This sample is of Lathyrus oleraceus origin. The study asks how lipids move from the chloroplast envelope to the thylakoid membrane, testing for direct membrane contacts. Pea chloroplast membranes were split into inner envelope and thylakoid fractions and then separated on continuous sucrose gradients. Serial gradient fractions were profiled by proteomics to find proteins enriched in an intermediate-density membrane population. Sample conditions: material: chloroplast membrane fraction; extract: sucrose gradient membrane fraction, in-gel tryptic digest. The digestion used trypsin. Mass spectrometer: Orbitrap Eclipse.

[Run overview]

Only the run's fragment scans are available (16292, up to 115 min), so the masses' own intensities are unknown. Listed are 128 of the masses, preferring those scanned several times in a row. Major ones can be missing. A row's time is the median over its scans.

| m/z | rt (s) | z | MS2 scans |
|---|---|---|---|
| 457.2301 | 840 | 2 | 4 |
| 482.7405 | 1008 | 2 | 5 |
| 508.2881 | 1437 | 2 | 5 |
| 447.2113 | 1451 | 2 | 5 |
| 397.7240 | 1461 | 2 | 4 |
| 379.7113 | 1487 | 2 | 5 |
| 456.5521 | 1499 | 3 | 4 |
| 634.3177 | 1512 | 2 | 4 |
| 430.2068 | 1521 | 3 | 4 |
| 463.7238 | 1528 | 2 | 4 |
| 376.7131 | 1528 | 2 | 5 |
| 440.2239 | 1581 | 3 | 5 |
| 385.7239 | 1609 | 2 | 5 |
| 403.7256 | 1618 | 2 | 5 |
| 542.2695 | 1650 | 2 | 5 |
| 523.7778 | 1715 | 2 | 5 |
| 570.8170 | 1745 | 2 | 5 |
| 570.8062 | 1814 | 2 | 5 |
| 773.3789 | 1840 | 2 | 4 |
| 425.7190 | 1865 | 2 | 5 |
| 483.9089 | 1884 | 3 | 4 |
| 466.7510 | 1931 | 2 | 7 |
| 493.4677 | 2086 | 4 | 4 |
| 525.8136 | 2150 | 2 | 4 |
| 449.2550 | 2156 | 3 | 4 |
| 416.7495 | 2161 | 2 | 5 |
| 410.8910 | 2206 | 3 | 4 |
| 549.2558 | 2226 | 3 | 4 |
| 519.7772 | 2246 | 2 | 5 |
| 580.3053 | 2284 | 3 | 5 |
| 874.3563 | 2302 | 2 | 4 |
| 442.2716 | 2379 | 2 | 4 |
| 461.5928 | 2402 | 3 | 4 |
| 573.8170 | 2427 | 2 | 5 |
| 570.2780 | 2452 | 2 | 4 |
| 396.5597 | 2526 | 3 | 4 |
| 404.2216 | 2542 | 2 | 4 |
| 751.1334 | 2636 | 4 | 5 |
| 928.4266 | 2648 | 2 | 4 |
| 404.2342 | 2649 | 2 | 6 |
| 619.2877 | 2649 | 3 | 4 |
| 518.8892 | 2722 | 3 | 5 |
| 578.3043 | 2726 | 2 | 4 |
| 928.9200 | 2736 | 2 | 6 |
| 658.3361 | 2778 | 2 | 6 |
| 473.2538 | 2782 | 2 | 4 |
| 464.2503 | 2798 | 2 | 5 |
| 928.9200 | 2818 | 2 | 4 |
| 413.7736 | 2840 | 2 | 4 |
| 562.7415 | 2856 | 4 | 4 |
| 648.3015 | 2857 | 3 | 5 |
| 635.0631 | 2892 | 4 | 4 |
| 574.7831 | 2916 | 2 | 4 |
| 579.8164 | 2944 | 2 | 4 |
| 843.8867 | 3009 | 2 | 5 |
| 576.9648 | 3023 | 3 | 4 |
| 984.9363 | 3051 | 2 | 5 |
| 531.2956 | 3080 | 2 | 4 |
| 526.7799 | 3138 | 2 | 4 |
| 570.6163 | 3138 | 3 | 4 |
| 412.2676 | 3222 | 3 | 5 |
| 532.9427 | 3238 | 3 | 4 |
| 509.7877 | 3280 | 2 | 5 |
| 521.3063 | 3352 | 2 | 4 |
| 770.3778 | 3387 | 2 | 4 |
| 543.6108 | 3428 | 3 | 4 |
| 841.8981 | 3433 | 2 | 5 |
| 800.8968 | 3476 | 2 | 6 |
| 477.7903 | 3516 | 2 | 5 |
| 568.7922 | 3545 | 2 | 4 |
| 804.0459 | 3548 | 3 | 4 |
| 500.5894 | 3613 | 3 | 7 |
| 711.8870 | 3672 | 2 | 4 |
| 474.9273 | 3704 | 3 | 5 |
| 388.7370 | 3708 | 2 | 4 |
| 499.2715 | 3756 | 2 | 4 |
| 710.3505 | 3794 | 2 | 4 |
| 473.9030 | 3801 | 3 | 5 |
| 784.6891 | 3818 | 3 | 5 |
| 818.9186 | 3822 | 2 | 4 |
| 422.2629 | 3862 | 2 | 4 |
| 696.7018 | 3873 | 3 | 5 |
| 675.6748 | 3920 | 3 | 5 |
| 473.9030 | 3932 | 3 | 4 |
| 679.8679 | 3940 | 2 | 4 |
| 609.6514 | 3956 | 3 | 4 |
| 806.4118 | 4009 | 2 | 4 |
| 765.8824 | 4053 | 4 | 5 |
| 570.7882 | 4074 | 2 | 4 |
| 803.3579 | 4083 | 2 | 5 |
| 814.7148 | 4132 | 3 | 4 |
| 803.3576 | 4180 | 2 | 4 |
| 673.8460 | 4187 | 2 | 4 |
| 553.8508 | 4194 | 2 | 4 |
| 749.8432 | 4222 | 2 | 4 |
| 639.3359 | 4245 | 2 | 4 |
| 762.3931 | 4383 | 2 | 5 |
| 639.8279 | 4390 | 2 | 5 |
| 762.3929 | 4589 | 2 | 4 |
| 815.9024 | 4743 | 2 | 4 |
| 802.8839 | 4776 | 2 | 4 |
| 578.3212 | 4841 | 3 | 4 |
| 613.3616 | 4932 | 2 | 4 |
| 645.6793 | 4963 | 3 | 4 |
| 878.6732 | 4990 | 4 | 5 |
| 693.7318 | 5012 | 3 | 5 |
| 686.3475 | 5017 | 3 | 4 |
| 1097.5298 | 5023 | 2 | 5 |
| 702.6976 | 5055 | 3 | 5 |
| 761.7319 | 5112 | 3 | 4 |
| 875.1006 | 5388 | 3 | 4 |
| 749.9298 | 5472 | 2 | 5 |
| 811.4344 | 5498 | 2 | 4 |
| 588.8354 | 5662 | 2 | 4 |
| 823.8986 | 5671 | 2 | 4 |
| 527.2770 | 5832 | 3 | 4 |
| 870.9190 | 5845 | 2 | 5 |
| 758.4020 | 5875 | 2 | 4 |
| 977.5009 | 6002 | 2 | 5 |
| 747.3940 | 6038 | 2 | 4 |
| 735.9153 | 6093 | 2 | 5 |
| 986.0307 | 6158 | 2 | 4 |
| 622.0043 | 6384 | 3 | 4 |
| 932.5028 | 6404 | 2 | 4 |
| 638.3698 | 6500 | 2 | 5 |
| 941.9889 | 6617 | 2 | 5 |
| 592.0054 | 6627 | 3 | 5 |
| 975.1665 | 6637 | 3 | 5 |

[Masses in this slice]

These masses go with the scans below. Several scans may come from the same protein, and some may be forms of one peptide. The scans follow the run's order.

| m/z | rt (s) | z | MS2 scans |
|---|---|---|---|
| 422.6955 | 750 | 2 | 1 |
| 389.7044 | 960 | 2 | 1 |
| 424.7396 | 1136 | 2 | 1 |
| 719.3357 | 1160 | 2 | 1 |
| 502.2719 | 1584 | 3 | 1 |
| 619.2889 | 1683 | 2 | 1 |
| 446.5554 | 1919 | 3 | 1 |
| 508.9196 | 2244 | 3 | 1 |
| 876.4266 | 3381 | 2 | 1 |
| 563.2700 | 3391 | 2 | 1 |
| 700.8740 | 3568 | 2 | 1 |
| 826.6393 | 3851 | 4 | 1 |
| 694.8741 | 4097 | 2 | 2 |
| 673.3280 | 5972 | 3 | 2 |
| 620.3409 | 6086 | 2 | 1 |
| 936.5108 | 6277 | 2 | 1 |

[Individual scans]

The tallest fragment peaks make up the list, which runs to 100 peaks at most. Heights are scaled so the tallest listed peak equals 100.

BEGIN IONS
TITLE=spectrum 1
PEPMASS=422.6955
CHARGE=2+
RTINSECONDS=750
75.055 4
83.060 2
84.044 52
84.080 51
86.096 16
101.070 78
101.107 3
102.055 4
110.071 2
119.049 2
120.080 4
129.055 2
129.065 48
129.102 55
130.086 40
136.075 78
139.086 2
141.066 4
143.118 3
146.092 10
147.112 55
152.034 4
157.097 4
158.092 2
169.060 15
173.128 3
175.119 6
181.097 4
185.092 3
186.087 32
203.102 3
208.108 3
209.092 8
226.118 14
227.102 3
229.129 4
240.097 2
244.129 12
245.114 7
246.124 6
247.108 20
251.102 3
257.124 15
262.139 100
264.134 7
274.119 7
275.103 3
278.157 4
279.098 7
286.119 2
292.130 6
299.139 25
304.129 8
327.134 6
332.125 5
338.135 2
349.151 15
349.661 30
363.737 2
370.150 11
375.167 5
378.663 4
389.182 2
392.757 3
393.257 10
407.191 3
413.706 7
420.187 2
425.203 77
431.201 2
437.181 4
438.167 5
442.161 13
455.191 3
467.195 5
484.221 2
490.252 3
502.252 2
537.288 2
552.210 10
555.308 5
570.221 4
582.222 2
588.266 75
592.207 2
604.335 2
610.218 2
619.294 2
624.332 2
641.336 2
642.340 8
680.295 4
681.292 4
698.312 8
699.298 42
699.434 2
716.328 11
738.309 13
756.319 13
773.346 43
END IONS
Assignments:
84.044 → imm Q-NH3
84.080 → imm K-NH3
101.070 → a2
101.107 → imm K
129.065 → b2
129.102 → y1-H2O
130.086 → y1-NH3
136.075 → imm Y
147.112 → y1
158.092 → internal GQ-CO
186.087 → internal GQ
229.129 → a3
240.097 → b3-NH3
244.129 → y2-H2O
245.114 → y2-NH3
251.102 → internal YD-CO
257.124 → b3
262.139 → y2
264.134 → internal QY-CO
279.098 → internal YD
292.130 → internal QY
299.139 → internal YY-CO
327.134 → internal YY
349.151 → internal GQY
349.661 → y5-H2O^2+
378.663 → y6-NH3^2+
407.191 → y3-H2O
420.187 → b4
425.203 → y3
442.161 → internal YYD
455.191 → internal QYY
570.221 → internal QYYD
588.266 → y4
698.312 → y5-H2O
699.298 → y5-NH3
716.328 → y5
756.319 → y6-NH3
773.346 → y6
Leading candidate: AGQYYDK
Assignment confidence: 99%

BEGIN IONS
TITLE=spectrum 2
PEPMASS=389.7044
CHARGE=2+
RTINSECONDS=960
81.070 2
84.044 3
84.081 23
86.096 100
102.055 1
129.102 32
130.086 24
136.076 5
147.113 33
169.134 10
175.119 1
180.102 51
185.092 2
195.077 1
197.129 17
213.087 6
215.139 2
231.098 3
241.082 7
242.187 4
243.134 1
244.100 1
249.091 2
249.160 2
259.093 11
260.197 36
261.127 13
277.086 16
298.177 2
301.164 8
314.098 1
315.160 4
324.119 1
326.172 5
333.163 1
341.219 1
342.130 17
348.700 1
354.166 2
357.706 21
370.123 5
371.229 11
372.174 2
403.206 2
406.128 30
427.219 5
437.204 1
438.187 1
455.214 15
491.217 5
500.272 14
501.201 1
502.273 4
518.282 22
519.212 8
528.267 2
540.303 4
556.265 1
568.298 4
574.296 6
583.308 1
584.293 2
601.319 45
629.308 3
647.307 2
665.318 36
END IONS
Assignments: no ion series assigned
Leading candidate: not identified

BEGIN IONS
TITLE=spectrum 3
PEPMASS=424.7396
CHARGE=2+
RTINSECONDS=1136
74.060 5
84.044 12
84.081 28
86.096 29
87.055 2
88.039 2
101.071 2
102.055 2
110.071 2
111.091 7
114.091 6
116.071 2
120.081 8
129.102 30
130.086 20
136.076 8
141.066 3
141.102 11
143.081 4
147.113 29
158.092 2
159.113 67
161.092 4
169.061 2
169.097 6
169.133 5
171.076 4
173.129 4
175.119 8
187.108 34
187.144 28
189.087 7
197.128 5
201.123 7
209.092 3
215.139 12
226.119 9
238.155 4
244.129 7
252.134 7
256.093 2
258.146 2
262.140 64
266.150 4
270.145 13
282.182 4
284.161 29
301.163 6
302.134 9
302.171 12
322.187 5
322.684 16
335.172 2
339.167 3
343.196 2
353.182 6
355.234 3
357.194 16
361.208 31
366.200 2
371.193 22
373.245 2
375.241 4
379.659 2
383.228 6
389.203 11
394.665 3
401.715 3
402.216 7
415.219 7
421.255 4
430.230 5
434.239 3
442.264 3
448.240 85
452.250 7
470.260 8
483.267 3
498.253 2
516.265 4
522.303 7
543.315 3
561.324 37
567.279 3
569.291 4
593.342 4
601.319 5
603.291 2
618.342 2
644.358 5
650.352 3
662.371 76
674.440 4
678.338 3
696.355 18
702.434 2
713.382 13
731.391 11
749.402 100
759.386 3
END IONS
Assignments:
74.060 → imm T
84.081 → imm K-NH3
86.096 → imm L/I
88.039 → imm D
129.102 → y1-H2O
130.086 → y1-NH3
147.113 → y1
159.113 → a2
161.092 → internal ST-CO
169.097 → b2-H2O
171.076 → internal ST-H2O
173.129 → internal LS-CO
187.108 → b2
187.144 → internal TL-CO
189.087 → internal ST
197.128 → internal TL-H2O
201.123 → internal LS
215.139 → internal TL
244.129 → y2-H2O
262.140 → y2
270.145 → b3-H2O
284.161 → internal STL-H2O
302.134 → internal SVD
302.171 → internal STL
322.684 → y6-H2O^2+
343.196 → y3-H2O
361.208 → y3
366.200 → y7-H2O^2+
383.228 → b4-H2O
389.203 → internal STLS
415.219 → internal LSVD
430.230 → y4-H2O
448.240 → y4
470.260 → b5-H2O
543.315 → y5-H2O
561.324 → y5
644.358 → y6-H2O
662.371 → y6
731.391 → y7-H2O
749.402 → y7
Leading candidate: VSTLSVDK
Assignment confidence: 99%

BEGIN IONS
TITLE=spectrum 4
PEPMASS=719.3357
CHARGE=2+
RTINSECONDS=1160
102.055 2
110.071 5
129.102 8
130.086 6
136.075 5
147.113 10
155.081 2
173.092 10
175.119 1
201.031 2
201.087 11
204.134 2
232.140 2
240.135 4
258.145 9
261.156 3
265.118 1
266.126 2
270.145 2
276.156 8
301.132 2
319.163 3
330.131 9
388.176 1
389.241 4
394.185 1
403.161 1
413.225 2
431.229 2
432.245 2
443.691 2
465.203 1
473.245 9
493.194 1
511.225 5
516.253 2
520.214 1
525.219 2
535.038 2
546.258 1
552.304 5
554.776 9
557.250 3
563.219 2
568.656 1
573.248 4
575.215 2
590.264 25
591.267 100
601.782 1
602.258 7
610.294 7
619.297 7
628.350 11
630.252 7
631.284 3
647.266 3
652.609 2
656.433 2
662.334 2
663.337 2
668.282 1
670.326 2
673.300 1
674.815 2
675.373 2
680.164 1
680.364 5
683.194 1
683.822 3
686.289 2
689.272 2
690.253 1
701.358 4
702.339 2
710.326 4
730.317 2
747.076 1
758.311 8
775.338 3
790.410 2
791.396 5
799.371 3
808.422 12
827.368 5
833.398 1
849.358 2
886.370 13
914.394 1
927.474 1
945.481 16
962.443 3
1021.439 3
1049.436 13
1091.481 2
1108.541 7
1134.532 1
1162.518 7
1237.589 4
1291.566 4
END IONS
Assignments:
102.055 → imm E
110.071 → imm H
129.102 → y1-H2O
130.086 → y1-NH3
136.075 → imm Y
147.113 → y1
173.092 → a2
201.087 → b2
258.145 → y2-H2O
266.126 → internal HQ
276.156 → y2
301.132 → internal YH
330.131 → b3
389.241 → y3
394.185 → internal HQQ
443.691 → b7^2+
465.203 → a4
473.245 → y7^2+
493.194 → b4
525.219 → b8^2+
546.258 → y8-NH3^2+
552.304 → y4
554.776 → y8^2+
557.250 → internal YHQQ
573.248 → b9-NH3^2+
602.258 → a5
610.294 → y9-H2O^2+
619.297 → y9^2+
630.252 → b5
663.337 → y5-NH3
674.815 → y10-H2O^2+
680.364 → y5
683.822 → y10^2+
710.326 → p-H2O^2+
730.317 → a6
758.311 → b6
790.410 → y6-H2O
791.396 → y6-NH3
808.422 → y6
886.370 → b7
927.474 → y7-H2O
945.481 → y7
1021.439 → a8
1049.436 → b8
1108.541 → y8
1134.532 → a9
1162.518 → b9
1237.589 → y9
1291.566 → b10
Leading candidate: AEEYHQQYLEK
Assignment confidence: 99%

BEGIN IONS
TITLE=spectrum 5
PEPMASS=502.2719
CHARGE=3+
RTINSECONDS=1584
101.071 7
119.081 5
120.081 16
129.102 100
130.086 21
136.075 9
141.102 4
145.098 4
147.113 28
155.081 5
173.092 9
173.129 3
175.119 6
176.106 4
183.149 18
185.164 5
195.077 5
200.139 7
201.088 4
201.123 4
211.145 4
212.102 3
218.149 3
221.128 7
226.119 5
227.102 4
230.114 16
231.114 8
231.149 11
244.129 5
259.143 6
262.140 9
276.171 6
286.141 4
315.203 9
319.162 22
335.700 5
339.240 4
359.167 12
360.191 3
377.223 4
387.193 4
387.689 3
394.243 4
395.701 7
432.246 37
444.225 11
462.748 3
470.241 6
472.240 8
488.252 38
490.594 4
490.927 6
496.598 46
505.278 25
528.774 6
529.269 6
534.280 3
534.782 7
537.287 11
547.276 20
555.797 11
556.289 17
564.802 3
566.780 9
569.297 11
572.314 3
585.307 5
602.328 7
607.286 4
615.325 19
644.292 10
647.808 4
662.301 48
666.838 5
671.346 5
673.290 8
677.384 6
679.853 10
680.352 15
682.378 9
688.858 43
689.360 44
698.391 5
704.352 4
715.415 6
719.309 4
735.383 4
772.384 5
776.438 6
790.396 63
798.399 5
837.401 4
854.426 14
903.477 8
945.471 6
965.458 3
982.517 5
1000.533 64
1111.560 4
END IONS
Assignments:
101.071 → imm Q
120.081 → imm F
129.102 → y1-H2O
130.086 → y1-NH3
147.113 → y1
183.149 → internal PI-CO
211.145 → internal PI
212.102 → internal TQ-H2O
226.119 → internal QP
230.114 → internal TQ
244.129 → y2-H2O
259.143 → b2-NH3
262.140 → y2
276.171 → b2
286.141 → internal DIG
319.162 → y3
339.240 → internal PIK
360.191 → b3-NH3
377.223 → b3
395.701 → y7^2+
432.246 → y4
472.240 → internal IKDD
488.252 → b4-NH3
496.598 → p-NH3^3+
505.278 → b4
528.774 → b9-NH3^2+
537.287 → b9^2+
547.276 → y5
555.797 → y10-H2O^2+
556.289 → y10-NH3^2+
564.802 → y10^2+
569.297 → internal PIKDD
585.307 → b5-NH3
602.328 → b5
615.325 → y11^2+
644.292 → y6-H2O
662.301 → y6
671.346 → b12-NH3^2+
679.853 → b12^2+
680.352 → b12^2+ 13C
682.378 → internal PIKDDI
688.858 → y12^2+
689.360 → y12^2+ 13C
698.391 → b6-NH3
715.415 → b6
772.384 → y7-H2O
790.396 → y7
903.477 → y8
982.517 → y9-H2O
1000.533 → y9
1111.560 → y10-NH3
Leading candidate: KFTQPIKDDIGDK
Assignment confidence: 99%

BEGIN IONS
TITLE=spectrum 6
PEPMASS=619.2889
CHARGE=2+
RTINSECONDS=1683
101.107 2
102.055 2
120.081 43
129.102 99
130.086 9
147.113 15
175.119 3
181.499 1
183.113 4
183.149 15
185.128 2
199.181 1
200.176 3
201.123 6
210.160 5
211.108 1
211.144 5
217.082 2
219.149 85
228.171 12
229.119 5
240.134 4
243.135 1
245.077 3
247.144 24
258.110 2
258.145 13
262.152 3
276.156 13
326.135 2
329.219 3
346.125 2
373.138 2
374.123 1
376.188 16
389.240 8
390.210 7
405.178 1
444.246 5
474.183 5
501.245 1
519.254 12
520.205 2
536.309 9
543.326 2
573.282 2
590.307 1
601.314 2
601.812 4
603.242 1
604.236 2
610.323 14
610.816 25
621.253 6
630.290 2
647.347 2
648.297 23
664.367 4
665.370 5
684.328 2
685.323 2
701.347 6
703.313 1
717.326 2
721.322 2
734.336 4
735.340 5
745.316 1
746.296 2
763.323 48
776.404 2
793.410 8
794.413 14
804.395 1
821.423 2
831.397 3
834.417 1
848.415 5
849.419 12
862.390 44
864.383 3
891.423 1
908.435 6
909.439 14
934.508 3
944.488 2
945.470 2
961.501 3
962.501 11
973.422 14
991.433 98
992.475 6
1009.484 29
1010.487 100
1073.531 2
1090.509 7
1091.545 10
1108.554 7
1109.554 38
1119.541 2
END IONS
Assignments:
102.055 → imm E
120.081 → imm F
175.119 → y1
201.123 → internal VE-CO
211.108 → internal VE-H2O
217.082 → internal DE-CO
219.149 → a2
229.119 → internal VE
245.077 → internal DE
247.144 → b2
258.110 → internal EQ
262.152 → y2
376.188 → b3
390.210 → y3
474.183 → internal EEQS
501.245 → y4-H2O
519.254 → y4
630.290 → y5-H2O
648.297 → y5
745.316 → y6-H2O
746.296 → y6-NH3
763.323 → y6
862.390 → y7
973.422 → y8-H2O
991.433 → y8
1090.509 → y9
Leading candidate: FVEVDEEQSR
Assignment confidence: 99%
Looks chimeric with: KVTDEQFLEK, 2+, precursor 618.83. Ions: y1 147.113, b2 228.171, y2 276.156, b3 329.219, y3 389.240, b4 444.246, y4 536.309, y5 664.367, b6 701.347, y6 793.410, b7 848.415, y7 908.435, b8 961.501, y8 1009.484, y9 1108.554

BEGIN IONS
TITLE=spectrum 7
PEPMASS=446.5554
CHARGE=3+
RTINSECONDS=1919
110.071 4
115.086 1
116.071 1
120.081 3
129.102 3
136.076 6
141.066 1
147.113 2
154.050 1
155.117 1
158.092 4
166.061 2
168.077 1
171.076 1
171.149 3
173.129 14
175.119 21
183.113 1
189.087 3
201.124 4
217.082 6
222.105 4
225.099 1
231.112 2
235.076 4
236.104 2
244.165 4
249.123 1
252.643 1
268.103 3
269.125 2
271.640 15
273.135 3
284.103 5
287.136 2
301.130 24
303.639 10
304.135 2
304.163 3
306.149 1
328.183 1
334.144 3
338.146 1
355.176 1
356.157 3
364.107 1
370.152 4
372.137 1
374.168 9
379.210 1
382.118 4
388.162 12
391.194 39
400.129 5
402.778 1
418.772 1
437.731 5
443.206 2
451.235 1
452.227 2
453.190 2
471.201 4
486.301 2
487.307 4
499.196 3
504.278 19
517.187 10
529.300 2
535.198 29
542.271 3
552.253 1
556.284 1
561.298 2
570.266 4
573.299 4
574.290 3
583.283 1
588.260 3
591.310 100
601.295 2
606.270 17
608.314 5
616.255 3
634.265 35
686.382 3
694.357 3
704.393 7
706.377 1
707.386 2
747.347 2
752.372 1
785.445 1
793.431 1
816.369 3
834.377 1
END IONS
Assignments:
110.071 → imm H
136.076 → imm Y
158.092 → y1-NH3
173.129 → internal LS-CO
175.119 → y1
183.113 → internal LS-H2O
189.087 → internal SE-CO
201.124 → internal LS
217.082 → internal SE
225.099 → internal HS
235.076 → internal SM[+15.9949]
252.643 → y4^2+
268.103 → b4^2+
273.135 → a2
287.136 → y2-NH3
301.130 → b2
304.163 → y2
334.144 → internal SM[+15.9949]V
370.152 → b3-H2O
372.137 → internal HSM[+15.9949]
374.168 → y3-NH3
388.162 → b3
391.194 → y3
471.201 → b4-CH4SO
504.278 → y4
517.187 → b4-H2O
535.198 → b4
570.266 → b5-CH4SO
573.299 → y5-H2O
591.310 → y5
606.270 → a5
616.255 → b5-H2O
634.265 → b5
686.382 → y6-H2O
704.393 → y6
747.347 → b6
785.445 → y7-H2O
816.369 → b7-H2O
834.377 → b7
Leading candidate: YHSM[+15.9949]VLSISER
Assignment confidence: 99%

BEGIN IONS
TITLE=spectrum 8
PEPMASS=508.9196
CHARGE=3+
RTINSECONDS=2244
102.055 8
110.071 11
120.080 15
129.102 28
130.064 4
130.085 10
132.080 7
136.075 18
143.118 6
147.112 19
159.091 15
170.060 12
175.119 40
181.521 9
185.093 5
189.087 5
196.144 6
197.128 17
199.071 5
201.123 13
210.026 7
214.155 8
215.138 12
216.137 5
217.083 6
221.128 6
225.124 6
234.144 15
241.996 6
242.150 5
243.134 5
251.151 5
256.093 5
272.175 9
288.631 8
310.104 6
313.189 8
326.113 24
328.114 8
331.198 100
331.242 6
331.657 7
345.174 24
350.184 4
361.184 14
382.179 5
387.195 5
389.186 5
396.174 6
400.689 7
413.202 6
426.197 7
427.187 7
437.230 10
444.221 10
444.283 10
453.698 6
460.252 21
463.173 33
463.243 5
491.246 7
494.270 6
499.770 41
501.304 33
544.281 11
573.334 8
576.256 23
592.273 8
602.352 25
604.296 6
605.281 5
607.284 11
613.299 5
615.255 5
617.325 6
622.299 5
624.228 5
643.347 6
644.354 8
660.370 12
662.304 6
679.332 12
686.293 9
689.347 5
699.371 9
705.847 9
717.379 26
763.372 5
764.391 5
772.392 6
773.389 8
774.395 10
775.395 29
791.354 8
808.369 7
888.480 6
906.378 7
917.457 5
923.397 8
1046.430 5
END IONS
Assignments:
102.055 → imm E
110.071 → imm H
129.102 → y1-H2O
130.085 → y1-NH3
147.112 → y1
159.091 → imm W
216.137 → y2-H2O
234.144 → y2
242.150 → y5-H2O^2+
251.151 → y5^2+
272.175 → a2
313.189 → y3-H2O
331.198 → y3
331.657 → b6-NH3^2+
350.184 → y7-H2O^2+
396.174 → b7-NH3^2+
437.230 → b3
444.283 → y4
453.698 → b8-NH3^2+
501.304 → y5
602.352 → y6
604.296 → b5-H2O
605.281 → b5-NH3
613.299 → y12^2+
622.299 → b5
662.304 → b6-NH3
679.332 → b6
699.371 → y7-H2O
717.379 → y7
791.354 → b7-NH3
808.369 → b7
906.378 → b8-NH3
923.397 → b8
Leading candidate: WIHANGEDTGLPSK
Assignment confidence: 99%

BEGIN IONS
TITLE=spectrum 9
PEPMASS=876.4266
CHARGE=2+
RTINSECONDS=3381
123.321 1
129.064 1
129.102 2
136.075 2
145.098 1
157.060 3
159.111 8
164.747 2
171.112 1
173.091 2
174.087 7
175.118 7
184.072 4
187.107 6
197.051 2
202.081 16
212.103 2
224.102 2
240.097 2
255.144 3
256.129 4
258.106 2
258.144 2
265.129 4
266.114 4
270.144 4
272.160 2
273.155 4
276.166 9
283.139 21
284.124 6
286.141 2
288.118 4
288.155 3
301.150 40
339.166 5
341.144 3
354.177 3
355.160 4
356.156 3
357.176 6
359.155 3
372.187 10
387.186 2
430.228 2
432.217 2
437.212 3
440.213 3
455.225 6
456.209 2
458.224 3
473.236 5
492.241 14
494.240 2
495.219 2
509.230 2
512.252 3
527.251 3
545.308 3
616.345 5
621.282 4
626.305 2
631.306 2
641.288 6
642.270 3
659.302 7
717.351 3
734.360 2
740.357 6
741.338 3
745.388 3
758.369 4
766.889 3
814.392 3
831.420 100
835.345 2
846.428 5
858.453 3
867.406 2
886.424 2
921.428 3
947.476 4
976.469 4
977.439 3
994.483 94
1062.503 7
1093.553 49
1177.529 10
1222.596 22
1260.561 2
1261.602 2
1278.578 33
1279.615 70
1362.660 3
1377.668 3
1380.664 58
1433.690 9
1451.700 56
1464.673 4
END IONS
Assignments:
136.075 → imm Y
145.098 → internal AT-CO
171.112 → internal VA
173.091 → internal AT
174.087 → a2
175.118 → y1
184.072 → b2-H2O
202.081 → b2
258.144 → internal SVA
272.160 → internal VAT
273.155 → a3
276.166 → y2
283.139 → b3-H2O
284.124 → b3-NH3
286.141 → internal GEV
288.118 → internal TGE
301.150 → b3
354.177 → b4-H2O
355.160 → b4-NH3
359.155 → internal ATGE
372.187 → b4
387.186 → internal TGEV
455.225 → b5-H2O
456.209 → b5-NH3
473.236 → b5
492.241 → y4
621.282 → y5
631.306 → y11-H2O^2+
641.288 → b7-H2O
642.270 → b7-NH3
659.302 → b7
734.360 → y6
740.357 → b8-H2O
741.338 → b8-NH3
758.369 → b8
766.889 → y14-H2O^2+
814.392 → y7-NH3
831.420 → y7
921.428 → b9
976.469 → y8-H2O
994.483 → y8
1093.553 → y9
1222.596 → y10
1261.602 → y11-H2O
1279.615 → y11
1362.660 → y12-H2O
1380.664 → y12
1433.690 → y13-H2O
1451.700 → y13
Leading candidate: NSVATGEVYPLESETR
Assignment confidence: 99%
Looks chimeric with: SVTSVTDDTTEALQER, 2+, precursor 876.42. Ions: b2 187.107, b3 288.155, y3 432.217, y6 745.388, y7 846.428, y8 947.476, y9 1062.503, y10 1177.529, y11 1278.578, y13 1464.673

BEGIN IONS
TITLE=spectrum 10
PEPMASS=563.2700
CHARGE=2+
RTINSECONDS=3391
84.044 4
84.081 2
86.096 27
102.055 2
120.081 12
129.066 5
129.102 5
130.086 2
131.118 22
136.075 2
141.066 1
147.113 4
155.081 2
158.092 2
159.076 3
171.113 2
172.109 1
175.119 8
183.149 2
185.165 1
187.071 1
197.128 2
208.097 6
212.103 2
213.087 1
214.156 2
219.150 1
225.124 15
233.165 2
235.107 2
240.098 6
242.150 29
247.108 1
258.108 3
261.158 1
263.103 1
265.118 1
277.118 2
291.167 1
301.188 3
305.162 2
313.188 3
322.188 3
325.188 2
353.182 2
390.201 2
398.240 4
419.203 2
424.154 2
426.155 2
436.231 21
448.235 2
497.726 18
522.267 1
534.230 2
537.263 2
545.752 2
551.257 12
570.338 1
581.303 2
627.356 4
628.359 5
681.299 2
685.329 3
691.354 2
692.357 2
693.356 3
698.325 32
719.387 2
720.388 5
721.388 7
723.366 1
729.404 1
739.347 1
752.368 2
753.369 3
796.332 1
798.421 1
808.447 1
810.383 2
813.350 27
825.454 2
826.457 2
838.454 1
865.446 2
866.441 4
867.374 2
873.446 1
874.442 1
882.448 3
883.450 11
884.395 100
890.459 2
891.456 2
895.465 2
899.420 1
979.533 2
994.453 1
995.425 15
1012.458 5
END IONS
Assignments:
84.044 → imm Q-NH3
86.096 → imm L/I
120.081 → imm F
158.092 → y1-NH3
159.076 → internal AD-CO
175.119 → y1
187.071 → internal AD
214.156 → a2
225.124 → b2-NH3
235.107 → internal DF-CO
242.150 → b2
263.103 → internal DF
305.162 → y2-NH3
313.188 → b3
322.188 → y2
419.203 → y3-NH3
436.231 → y3
497.726 → y8-H2O^2+
534.230 → y4-NH3
551.257 → y4
681.299 → y5-NH3
698.325 → y5
796.332 → y6-NH3
813.350 → y6
884.395 → y7
995.425 → y8-NH3
1012.458 → y8
Leading candidate: LQADFDNFR
Assignment confidence: 99%

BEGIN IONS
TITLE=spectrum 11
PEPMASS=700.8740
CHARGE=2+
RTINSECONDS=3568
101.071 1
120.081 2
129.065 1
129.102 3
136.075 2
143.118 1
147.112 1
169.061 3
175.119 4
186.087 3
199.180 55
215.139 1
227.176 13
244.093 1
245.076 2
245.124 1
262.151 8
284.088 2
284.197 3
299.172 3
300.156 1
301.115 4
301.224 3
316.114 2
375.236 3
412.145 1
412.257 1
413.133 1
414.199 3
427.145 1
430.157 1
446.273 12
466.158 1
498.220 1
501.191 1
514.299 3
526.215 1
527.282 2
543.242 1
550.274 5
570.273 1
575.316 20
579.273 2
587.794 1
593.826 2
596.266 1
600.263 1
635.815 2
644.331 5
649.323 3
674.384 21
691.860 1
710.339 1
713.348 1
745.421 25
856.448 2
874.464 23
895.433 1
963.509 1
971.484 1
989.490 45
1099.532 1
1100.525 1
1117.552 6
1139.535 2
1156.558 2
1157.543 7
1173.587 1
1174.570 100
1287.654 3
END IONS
Assignments: no ion series assigned
Leading candidate: unassigned

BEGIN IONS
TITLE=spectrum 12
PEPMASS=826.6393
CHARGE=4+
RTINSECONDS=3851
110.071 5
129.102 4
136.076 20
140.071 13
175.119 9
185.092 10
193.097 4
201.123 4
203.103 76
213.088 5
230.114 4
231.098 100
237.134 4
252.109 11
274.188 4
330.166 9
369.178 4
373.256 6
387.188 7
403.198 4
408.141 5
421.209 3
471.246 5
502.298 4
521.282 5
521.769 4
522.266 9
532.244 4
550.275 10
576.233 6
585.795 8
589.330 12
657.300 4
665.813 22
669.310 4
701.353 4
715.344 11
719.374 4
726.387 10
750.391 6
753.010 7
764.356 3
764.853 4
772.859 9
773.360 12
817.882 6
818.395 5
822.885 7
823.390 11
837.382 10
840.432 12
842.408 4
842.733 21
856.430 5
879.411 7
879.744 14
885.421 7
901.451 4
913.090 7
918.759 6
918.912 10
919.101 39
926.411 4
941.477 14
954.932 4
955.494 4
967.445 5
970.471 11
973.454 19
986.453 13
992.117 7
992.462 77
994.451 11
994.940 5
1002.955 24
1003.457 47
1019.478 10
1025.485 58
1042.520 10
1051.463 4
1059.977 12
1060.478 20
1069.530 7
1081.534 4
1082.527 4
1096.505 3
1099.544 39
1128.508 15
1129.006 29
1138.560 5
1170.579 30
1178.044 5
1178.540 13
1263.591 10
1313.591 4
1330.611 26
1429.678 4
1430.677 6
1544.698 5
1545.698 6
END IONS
Assignments:
110.071 → imm H
136.076 → imm Y
175.119 → y1
203.103 → a2
213.088 → b2-H2O
230.114 → internal TQ
231.098 → b2
237.134 → internal VH
252.109 → internal HN
274.188 → y2
330.166 → b3
369.178 → b4-H2O
373.256 → y3
387.188 → b4
408.141 → internal YED
421.209 → internal VGYT
471.246 → y8^2+
502.298 → y4
521.769 → y9^2+
532.244 → b5-H2O
550.275 → y10^2+
576.233 → internal PAYED
585.795 → y11^2+
589.330 → y5
657.300 → y12-NH3^2+
665.813 → y12^2+
715.344 → y13^2+
726.387 → y6
764.356 → y14-NH3^2+
764.853 → y14-NH3^2+ 13C
772.859 → y14^2+
773.360 → y14^2+ 13C
823.390 → y22^3+
837.382 → y15^2+
840.432 → y7
842.408 → y23^3+
918.759 → y25^3+
918.912 → y16^2+
941.477 → y8
992.117 → y27^3+
994.451 → y18-NH3^2+
1002.955 → y18^2+
1003.457 → y18^2+ 13C
1042.520 → y9
1051.463 → y19-NH3^2+
1059.977 → y19^2+
1060.478 → y19^2+ 13C
1081.534 → y10-H2O
1082.527 → y10-NH3
1099.544 → y10
1128.508 → y20^2+
1129.006 → y20^2+ 13C
1170.579 → y11
1178.044 → y21^2+
1313.591 → y12-NH3
1330.611 → y12
1429.678 → y13
1430.677 → y13 13C
1544.698 → y14
1545.698 → y14 13C
Leading candidate: TEVGYTQGLVHNPAYEDVC[+57.0215]AGTTNHSEVVR
Assignment confidence: 99%

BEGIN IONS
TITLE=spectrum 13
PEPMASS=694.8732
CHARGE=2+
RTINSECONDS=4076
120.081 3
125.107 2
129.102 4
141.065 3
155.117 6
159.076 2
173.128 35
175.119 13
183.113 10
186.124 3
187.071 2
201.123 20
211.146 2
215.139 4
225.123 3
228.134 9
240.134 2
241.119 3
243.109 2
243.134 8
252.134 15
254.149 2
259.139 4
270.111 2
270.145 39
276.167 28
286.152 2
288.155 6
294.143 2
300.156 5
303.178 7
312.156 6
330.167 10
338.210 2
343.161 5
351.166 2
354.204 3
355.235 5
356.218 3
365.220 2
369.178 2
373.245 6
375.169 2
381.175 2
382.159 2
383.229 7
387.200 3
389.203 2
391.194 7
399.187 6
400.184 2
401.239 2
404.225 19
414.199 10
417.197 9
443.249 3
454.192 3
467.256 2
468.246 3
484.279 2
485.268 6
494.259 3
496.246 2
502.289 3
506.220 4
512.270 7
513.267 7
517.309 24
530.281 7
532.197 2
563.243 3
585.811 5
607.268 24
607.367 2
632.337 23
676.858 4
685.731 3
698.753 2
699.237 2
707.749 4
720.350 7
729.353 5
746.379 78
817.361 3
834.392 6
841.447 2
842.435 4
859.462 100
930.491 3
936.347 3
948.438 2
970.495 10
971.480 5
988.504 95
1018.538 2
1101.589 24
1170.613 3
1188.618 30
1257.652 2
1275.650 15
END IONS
Assignments:
173.128 → a2
175.119 → y1
183.113 → b2-H2O
201.123 → b2
215.139 → internal LT
225.123 → internal LE-H2O
228.134 → internal LN
243.134 → internal LE
270.145 → b3-H2O
286.152 → y2-NH3
288.155 → b3
303.178 → y2
312.156 → internal SLE-H2O
330.167 → internal SLE
338.210 → internal LEL-H2O
343.161 → internal LND
356.218 → internal LEL
373.245 → a4
383.229 → b4-H2O
387.200 → y3-NH3
401.239 → b4
404.225 → y3
417.197 → internal SSLE
443.249 → internal SLEL
502.289 → a5
512.270 → b5-H2O
517.309 → y4
530.281 → b5
585.811 → y10-H2O^2+
632.337 → y5
729.353 → y6-NH3
746.379 → y6
841.447 → y7-H2O
842.435 → y7-NH3
859.462 → y7
970.495 → y8-H2O
971.480 → y8-NH3
988.504 → y8
1101.589 → y9
1170.613 → y10-H2O
1188.618 → y10
1257.652 → y11-H2O
1275.650 → y11
Leading candidate: LSSLELNDLTQR
Assignment confidence: 99%

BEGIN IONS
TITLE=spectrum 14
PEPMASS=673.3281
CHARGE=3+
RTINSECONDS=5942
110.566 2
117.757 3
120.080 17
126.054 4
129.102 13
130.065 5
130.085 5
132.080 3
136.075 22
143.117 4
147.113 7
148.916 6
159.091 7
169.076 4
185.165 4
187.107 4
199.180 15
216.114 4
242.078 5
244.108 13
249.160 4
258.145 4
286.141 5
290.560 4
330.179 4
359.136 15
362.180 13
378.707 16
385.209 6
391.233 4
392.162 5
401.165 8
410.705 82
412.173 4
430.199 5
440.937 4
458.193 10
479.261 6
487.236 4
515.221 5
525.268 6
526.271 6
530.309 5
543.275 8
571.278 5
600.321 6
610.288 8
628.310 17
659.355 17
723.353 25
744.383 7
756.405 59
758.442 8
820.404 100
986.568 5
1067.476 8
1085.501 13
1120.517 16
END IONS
Assignments:
120.080 → imm F
129.102 → y1-H2O
130.085 → y1-NH3
147.113 → y1
159.091 → imm W
187.107 → y2-NH3
216.114 → a2
244.108 → b2
286.141 → internal LGD
330.179 → y7-CH4SO^2+
359.136 → b3
362.180 → y7^2+
378.707 → y8-CH4SO^2+
385.209 → internal DVGI
392.162 → internal PM[+15.9949]F
401.165 → internal LGDD
410.705 → y8^2+
479.261 → y5
515.221 → b5
628.310 → b6
659.355 → y7-CH4SO
723.353 → y7
756.405 → y8-CH4SO
820.404 → y8
1067.476 → b11-H2O
1085.501 → b11
Leading candidate: GWDVGILGDDGIPPM[+15.9949]FAGGK
Assignment confidence: 90%

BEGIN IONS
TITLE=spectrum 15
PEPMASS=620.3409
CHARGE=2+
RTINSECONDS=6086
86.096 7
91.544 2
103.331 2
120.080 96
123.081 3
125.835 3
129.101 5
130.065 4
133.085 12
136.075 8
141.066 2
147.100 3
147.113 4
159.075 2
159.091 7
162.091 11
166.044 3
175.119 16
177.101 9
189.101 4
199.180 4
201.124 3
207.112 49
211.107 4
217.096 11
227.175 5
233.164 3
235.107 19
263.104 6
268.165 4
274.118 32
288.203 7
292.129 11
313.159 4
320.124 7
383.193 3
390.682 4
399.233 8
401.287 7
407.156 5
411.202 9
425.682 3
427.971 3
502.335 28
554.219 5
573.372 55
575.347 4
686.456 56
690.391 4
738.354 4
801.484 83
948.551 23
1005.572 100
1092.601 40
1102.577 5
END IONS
Assignments:
86.096 → imm L/I
120.080 → imm F
175.119 → y1
199.180 → internal LI-CO
207.112 → a2
217.096 → b2-H2O
227.175 → internal LI
235.107 → b2
263.104 → internal FD
274.118 → b3-H2O
288.203 → y2
292.129 → b3
320.124 → internal GFD
401.287 → y3
407.156 → internal SGFD
502.335 → y4
554.219 → b5
573.372 → y5
686.456 → y6
801.484 → y7
948.551 → y8
1005.572 → y9
1092.601 → y10
Leading candidate: FSGFDLATLIR
Assignment confidence: 99%

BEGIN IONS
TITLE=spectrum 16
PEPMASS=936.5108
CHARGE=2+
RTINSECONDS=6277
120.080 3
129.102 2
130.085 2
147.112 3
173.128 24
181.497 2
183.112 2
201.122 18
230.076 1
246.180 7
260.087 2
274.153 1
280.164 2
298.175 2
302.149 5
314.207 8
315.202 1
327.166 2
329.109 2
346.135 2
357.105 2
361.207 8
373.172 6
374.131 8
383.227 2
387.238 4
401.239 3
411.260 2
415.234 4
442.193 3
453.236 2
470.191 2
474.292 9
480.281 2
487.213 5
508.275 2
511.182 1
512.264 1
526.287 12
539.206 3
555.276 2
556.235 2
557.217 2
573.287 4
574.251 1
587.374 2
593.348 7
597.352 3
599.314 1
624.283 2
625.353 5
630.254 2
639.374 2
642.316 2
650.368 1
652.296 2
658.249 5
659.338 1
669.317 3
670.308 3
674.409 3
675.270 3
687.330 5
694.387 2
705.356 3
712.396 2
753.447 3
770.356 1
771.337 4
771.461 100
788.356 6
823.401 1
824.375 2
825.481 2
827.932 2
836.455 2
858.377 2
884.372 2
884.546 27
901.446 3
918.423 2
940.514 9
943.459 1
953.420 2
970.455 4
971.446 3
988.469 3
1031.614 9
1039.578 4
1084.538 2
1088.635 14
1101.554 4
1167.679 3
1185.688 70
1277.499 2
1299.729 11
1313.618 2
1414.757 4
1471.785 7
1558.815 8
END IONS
Assignments:
120.080 → imm F
129.102 → y1-H2O
130.085 → y1-NH3
147.112 → y1
173.128 → a2
183.112 → b2-H2O
201.122 → b2
230.076 → internal DN
246.180 → y2
260.087 → internal SGD
280.164 → internal IPS-H2O
298.175 → internal IPS
302.149 → internal PGF
314.207 → b3
361.207 → y3
373.172 → internal ISGD
374.131 → internal SGDN
383.227 → b4-H2O
401.239 → b4
411.260 → internal IPSI
415.234 → internal PGFI
474.292 → y4
526.287 → internal PSILD
555.276 → b6-H2O
573.287 → b6
587.374 → y5
593.348 → y11^2+
599.314 → internal PGFIPS
625.353 → internal PSILDV
650.368 → y12^2+
659.338 → a7
669.317 → b7-H2O
670.308 → b7-NH3
674.409 → y6
687.330 → b7
753.447 → y7-H2O
771.461 → y7
823.401 → b9-H2O
824.375 → b9-NH3
827.932 → y16-NH3^2+
836.455 → y16^2+
884.546 → y8
970.455 → b10-H2O
971.446 → b10-NH3
988.469 → b10
1031.614 → y9
1084.538 → b11-NH3
1088.635 → y10
1101.554 → b11
1167.679 → y11-H2O
1185.688 → y11
1299.729 → y12
1414.757 → y13
1471.785 → y14
1558.815 → y15
Leading candidate: SIISGDNPGFIPSILDVK
Assignment confidence: 99%

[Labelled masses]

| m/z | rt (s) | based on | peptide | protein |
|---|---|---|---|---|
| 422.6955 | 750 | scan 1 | AGQYYDK | Protein FLUORESCENT IN BLUE LIGHT, chloroplastic (A0A9D5AX20) |
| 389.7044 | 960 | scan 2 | unlabelled | - |
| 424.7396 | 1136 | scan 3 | VSTLSVDK | GrpE protein homolog (A0A9D4WU13) |
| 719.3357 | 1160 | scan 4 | AEEYHQQYLEK | peptide-methionine (S)-S-oxide reductase (A0A9D4Y6R3) |
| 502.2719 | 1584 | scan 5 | KFTQPIKDDIGDK | Uncharacterized protein (A0A9D5A9F7) |
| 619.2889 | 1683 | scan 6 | FVEVDEEQSR | Small ribosomal subunit protein bS1c (A0A9D5BN94) |
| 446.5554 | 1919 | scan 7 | YHSM[+15.9949]VLSISER | Protein FLUORESCENT IN BLUE LIGHT, chloroplastic (A0A9D5AX20) |
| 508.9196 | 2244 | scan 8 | WIHANGEDTGLPSK | Methyltransferase domain-containing protein (A0A9D4VQQ2) |
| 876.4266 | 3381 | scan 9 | NSVATGEVYPLESETR | 3-isopropylmalate dehydratase (A0A9D5A355) |
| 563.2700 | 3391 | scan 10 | LQADFDNFR | GrpE protein homolog (A0A9D4WU13) |
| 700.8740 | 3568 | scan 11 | unlabelled | - |
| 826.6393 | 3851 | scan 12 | TEVGYTQGLVHNPAYEDVC[+57.0215]AGTTNHSEVVR | peptide-methionine (S)-S-oxide reductase (A0A9D4Y6R3) |
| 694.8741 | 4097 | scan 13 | LSSLELNDLTQR | Transmembrane protein (A0A9D5BDN5) |
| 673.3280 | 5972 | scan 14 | GWDVGILGDDGIPPM[+15.9949]FAGGK | peptidylprolyl isomerase (A0A9D4VMD4) |
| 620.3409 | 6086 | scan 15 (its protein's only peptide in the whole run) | FSGFDLATLIR | Uncharacterized protein (A0A9D4VQ34) (rests on one peptide) |
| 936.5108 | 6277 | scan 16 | SIISGDNPGFIPSILDVK | Cysteine synthase (A0A9D5B2F3) |

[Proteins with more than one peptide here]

- Scans 1 and 7: 2 peptides of Protein FLUORESCENT IN BLUE LIGHT, chloroplastic (KIW84_045689, A0A9D5AX20). These scans cover residues 249-259 and 286-292 of its 300 residues.
- Scans 3 and 10: 2 peptides of GrpE protein homolog (KIW84_053944, A0A9D4WU13). These scans cover residues 121-128 and 138-146 of its 294 residues.
- Scans 4 and 12: 2 peptides of peptide-methionine (S)-S-oxide reductase (KIW84_020300, A0A9D4Y6R3). These scans cover residues 125-154 and 234-244 of its 266 residues.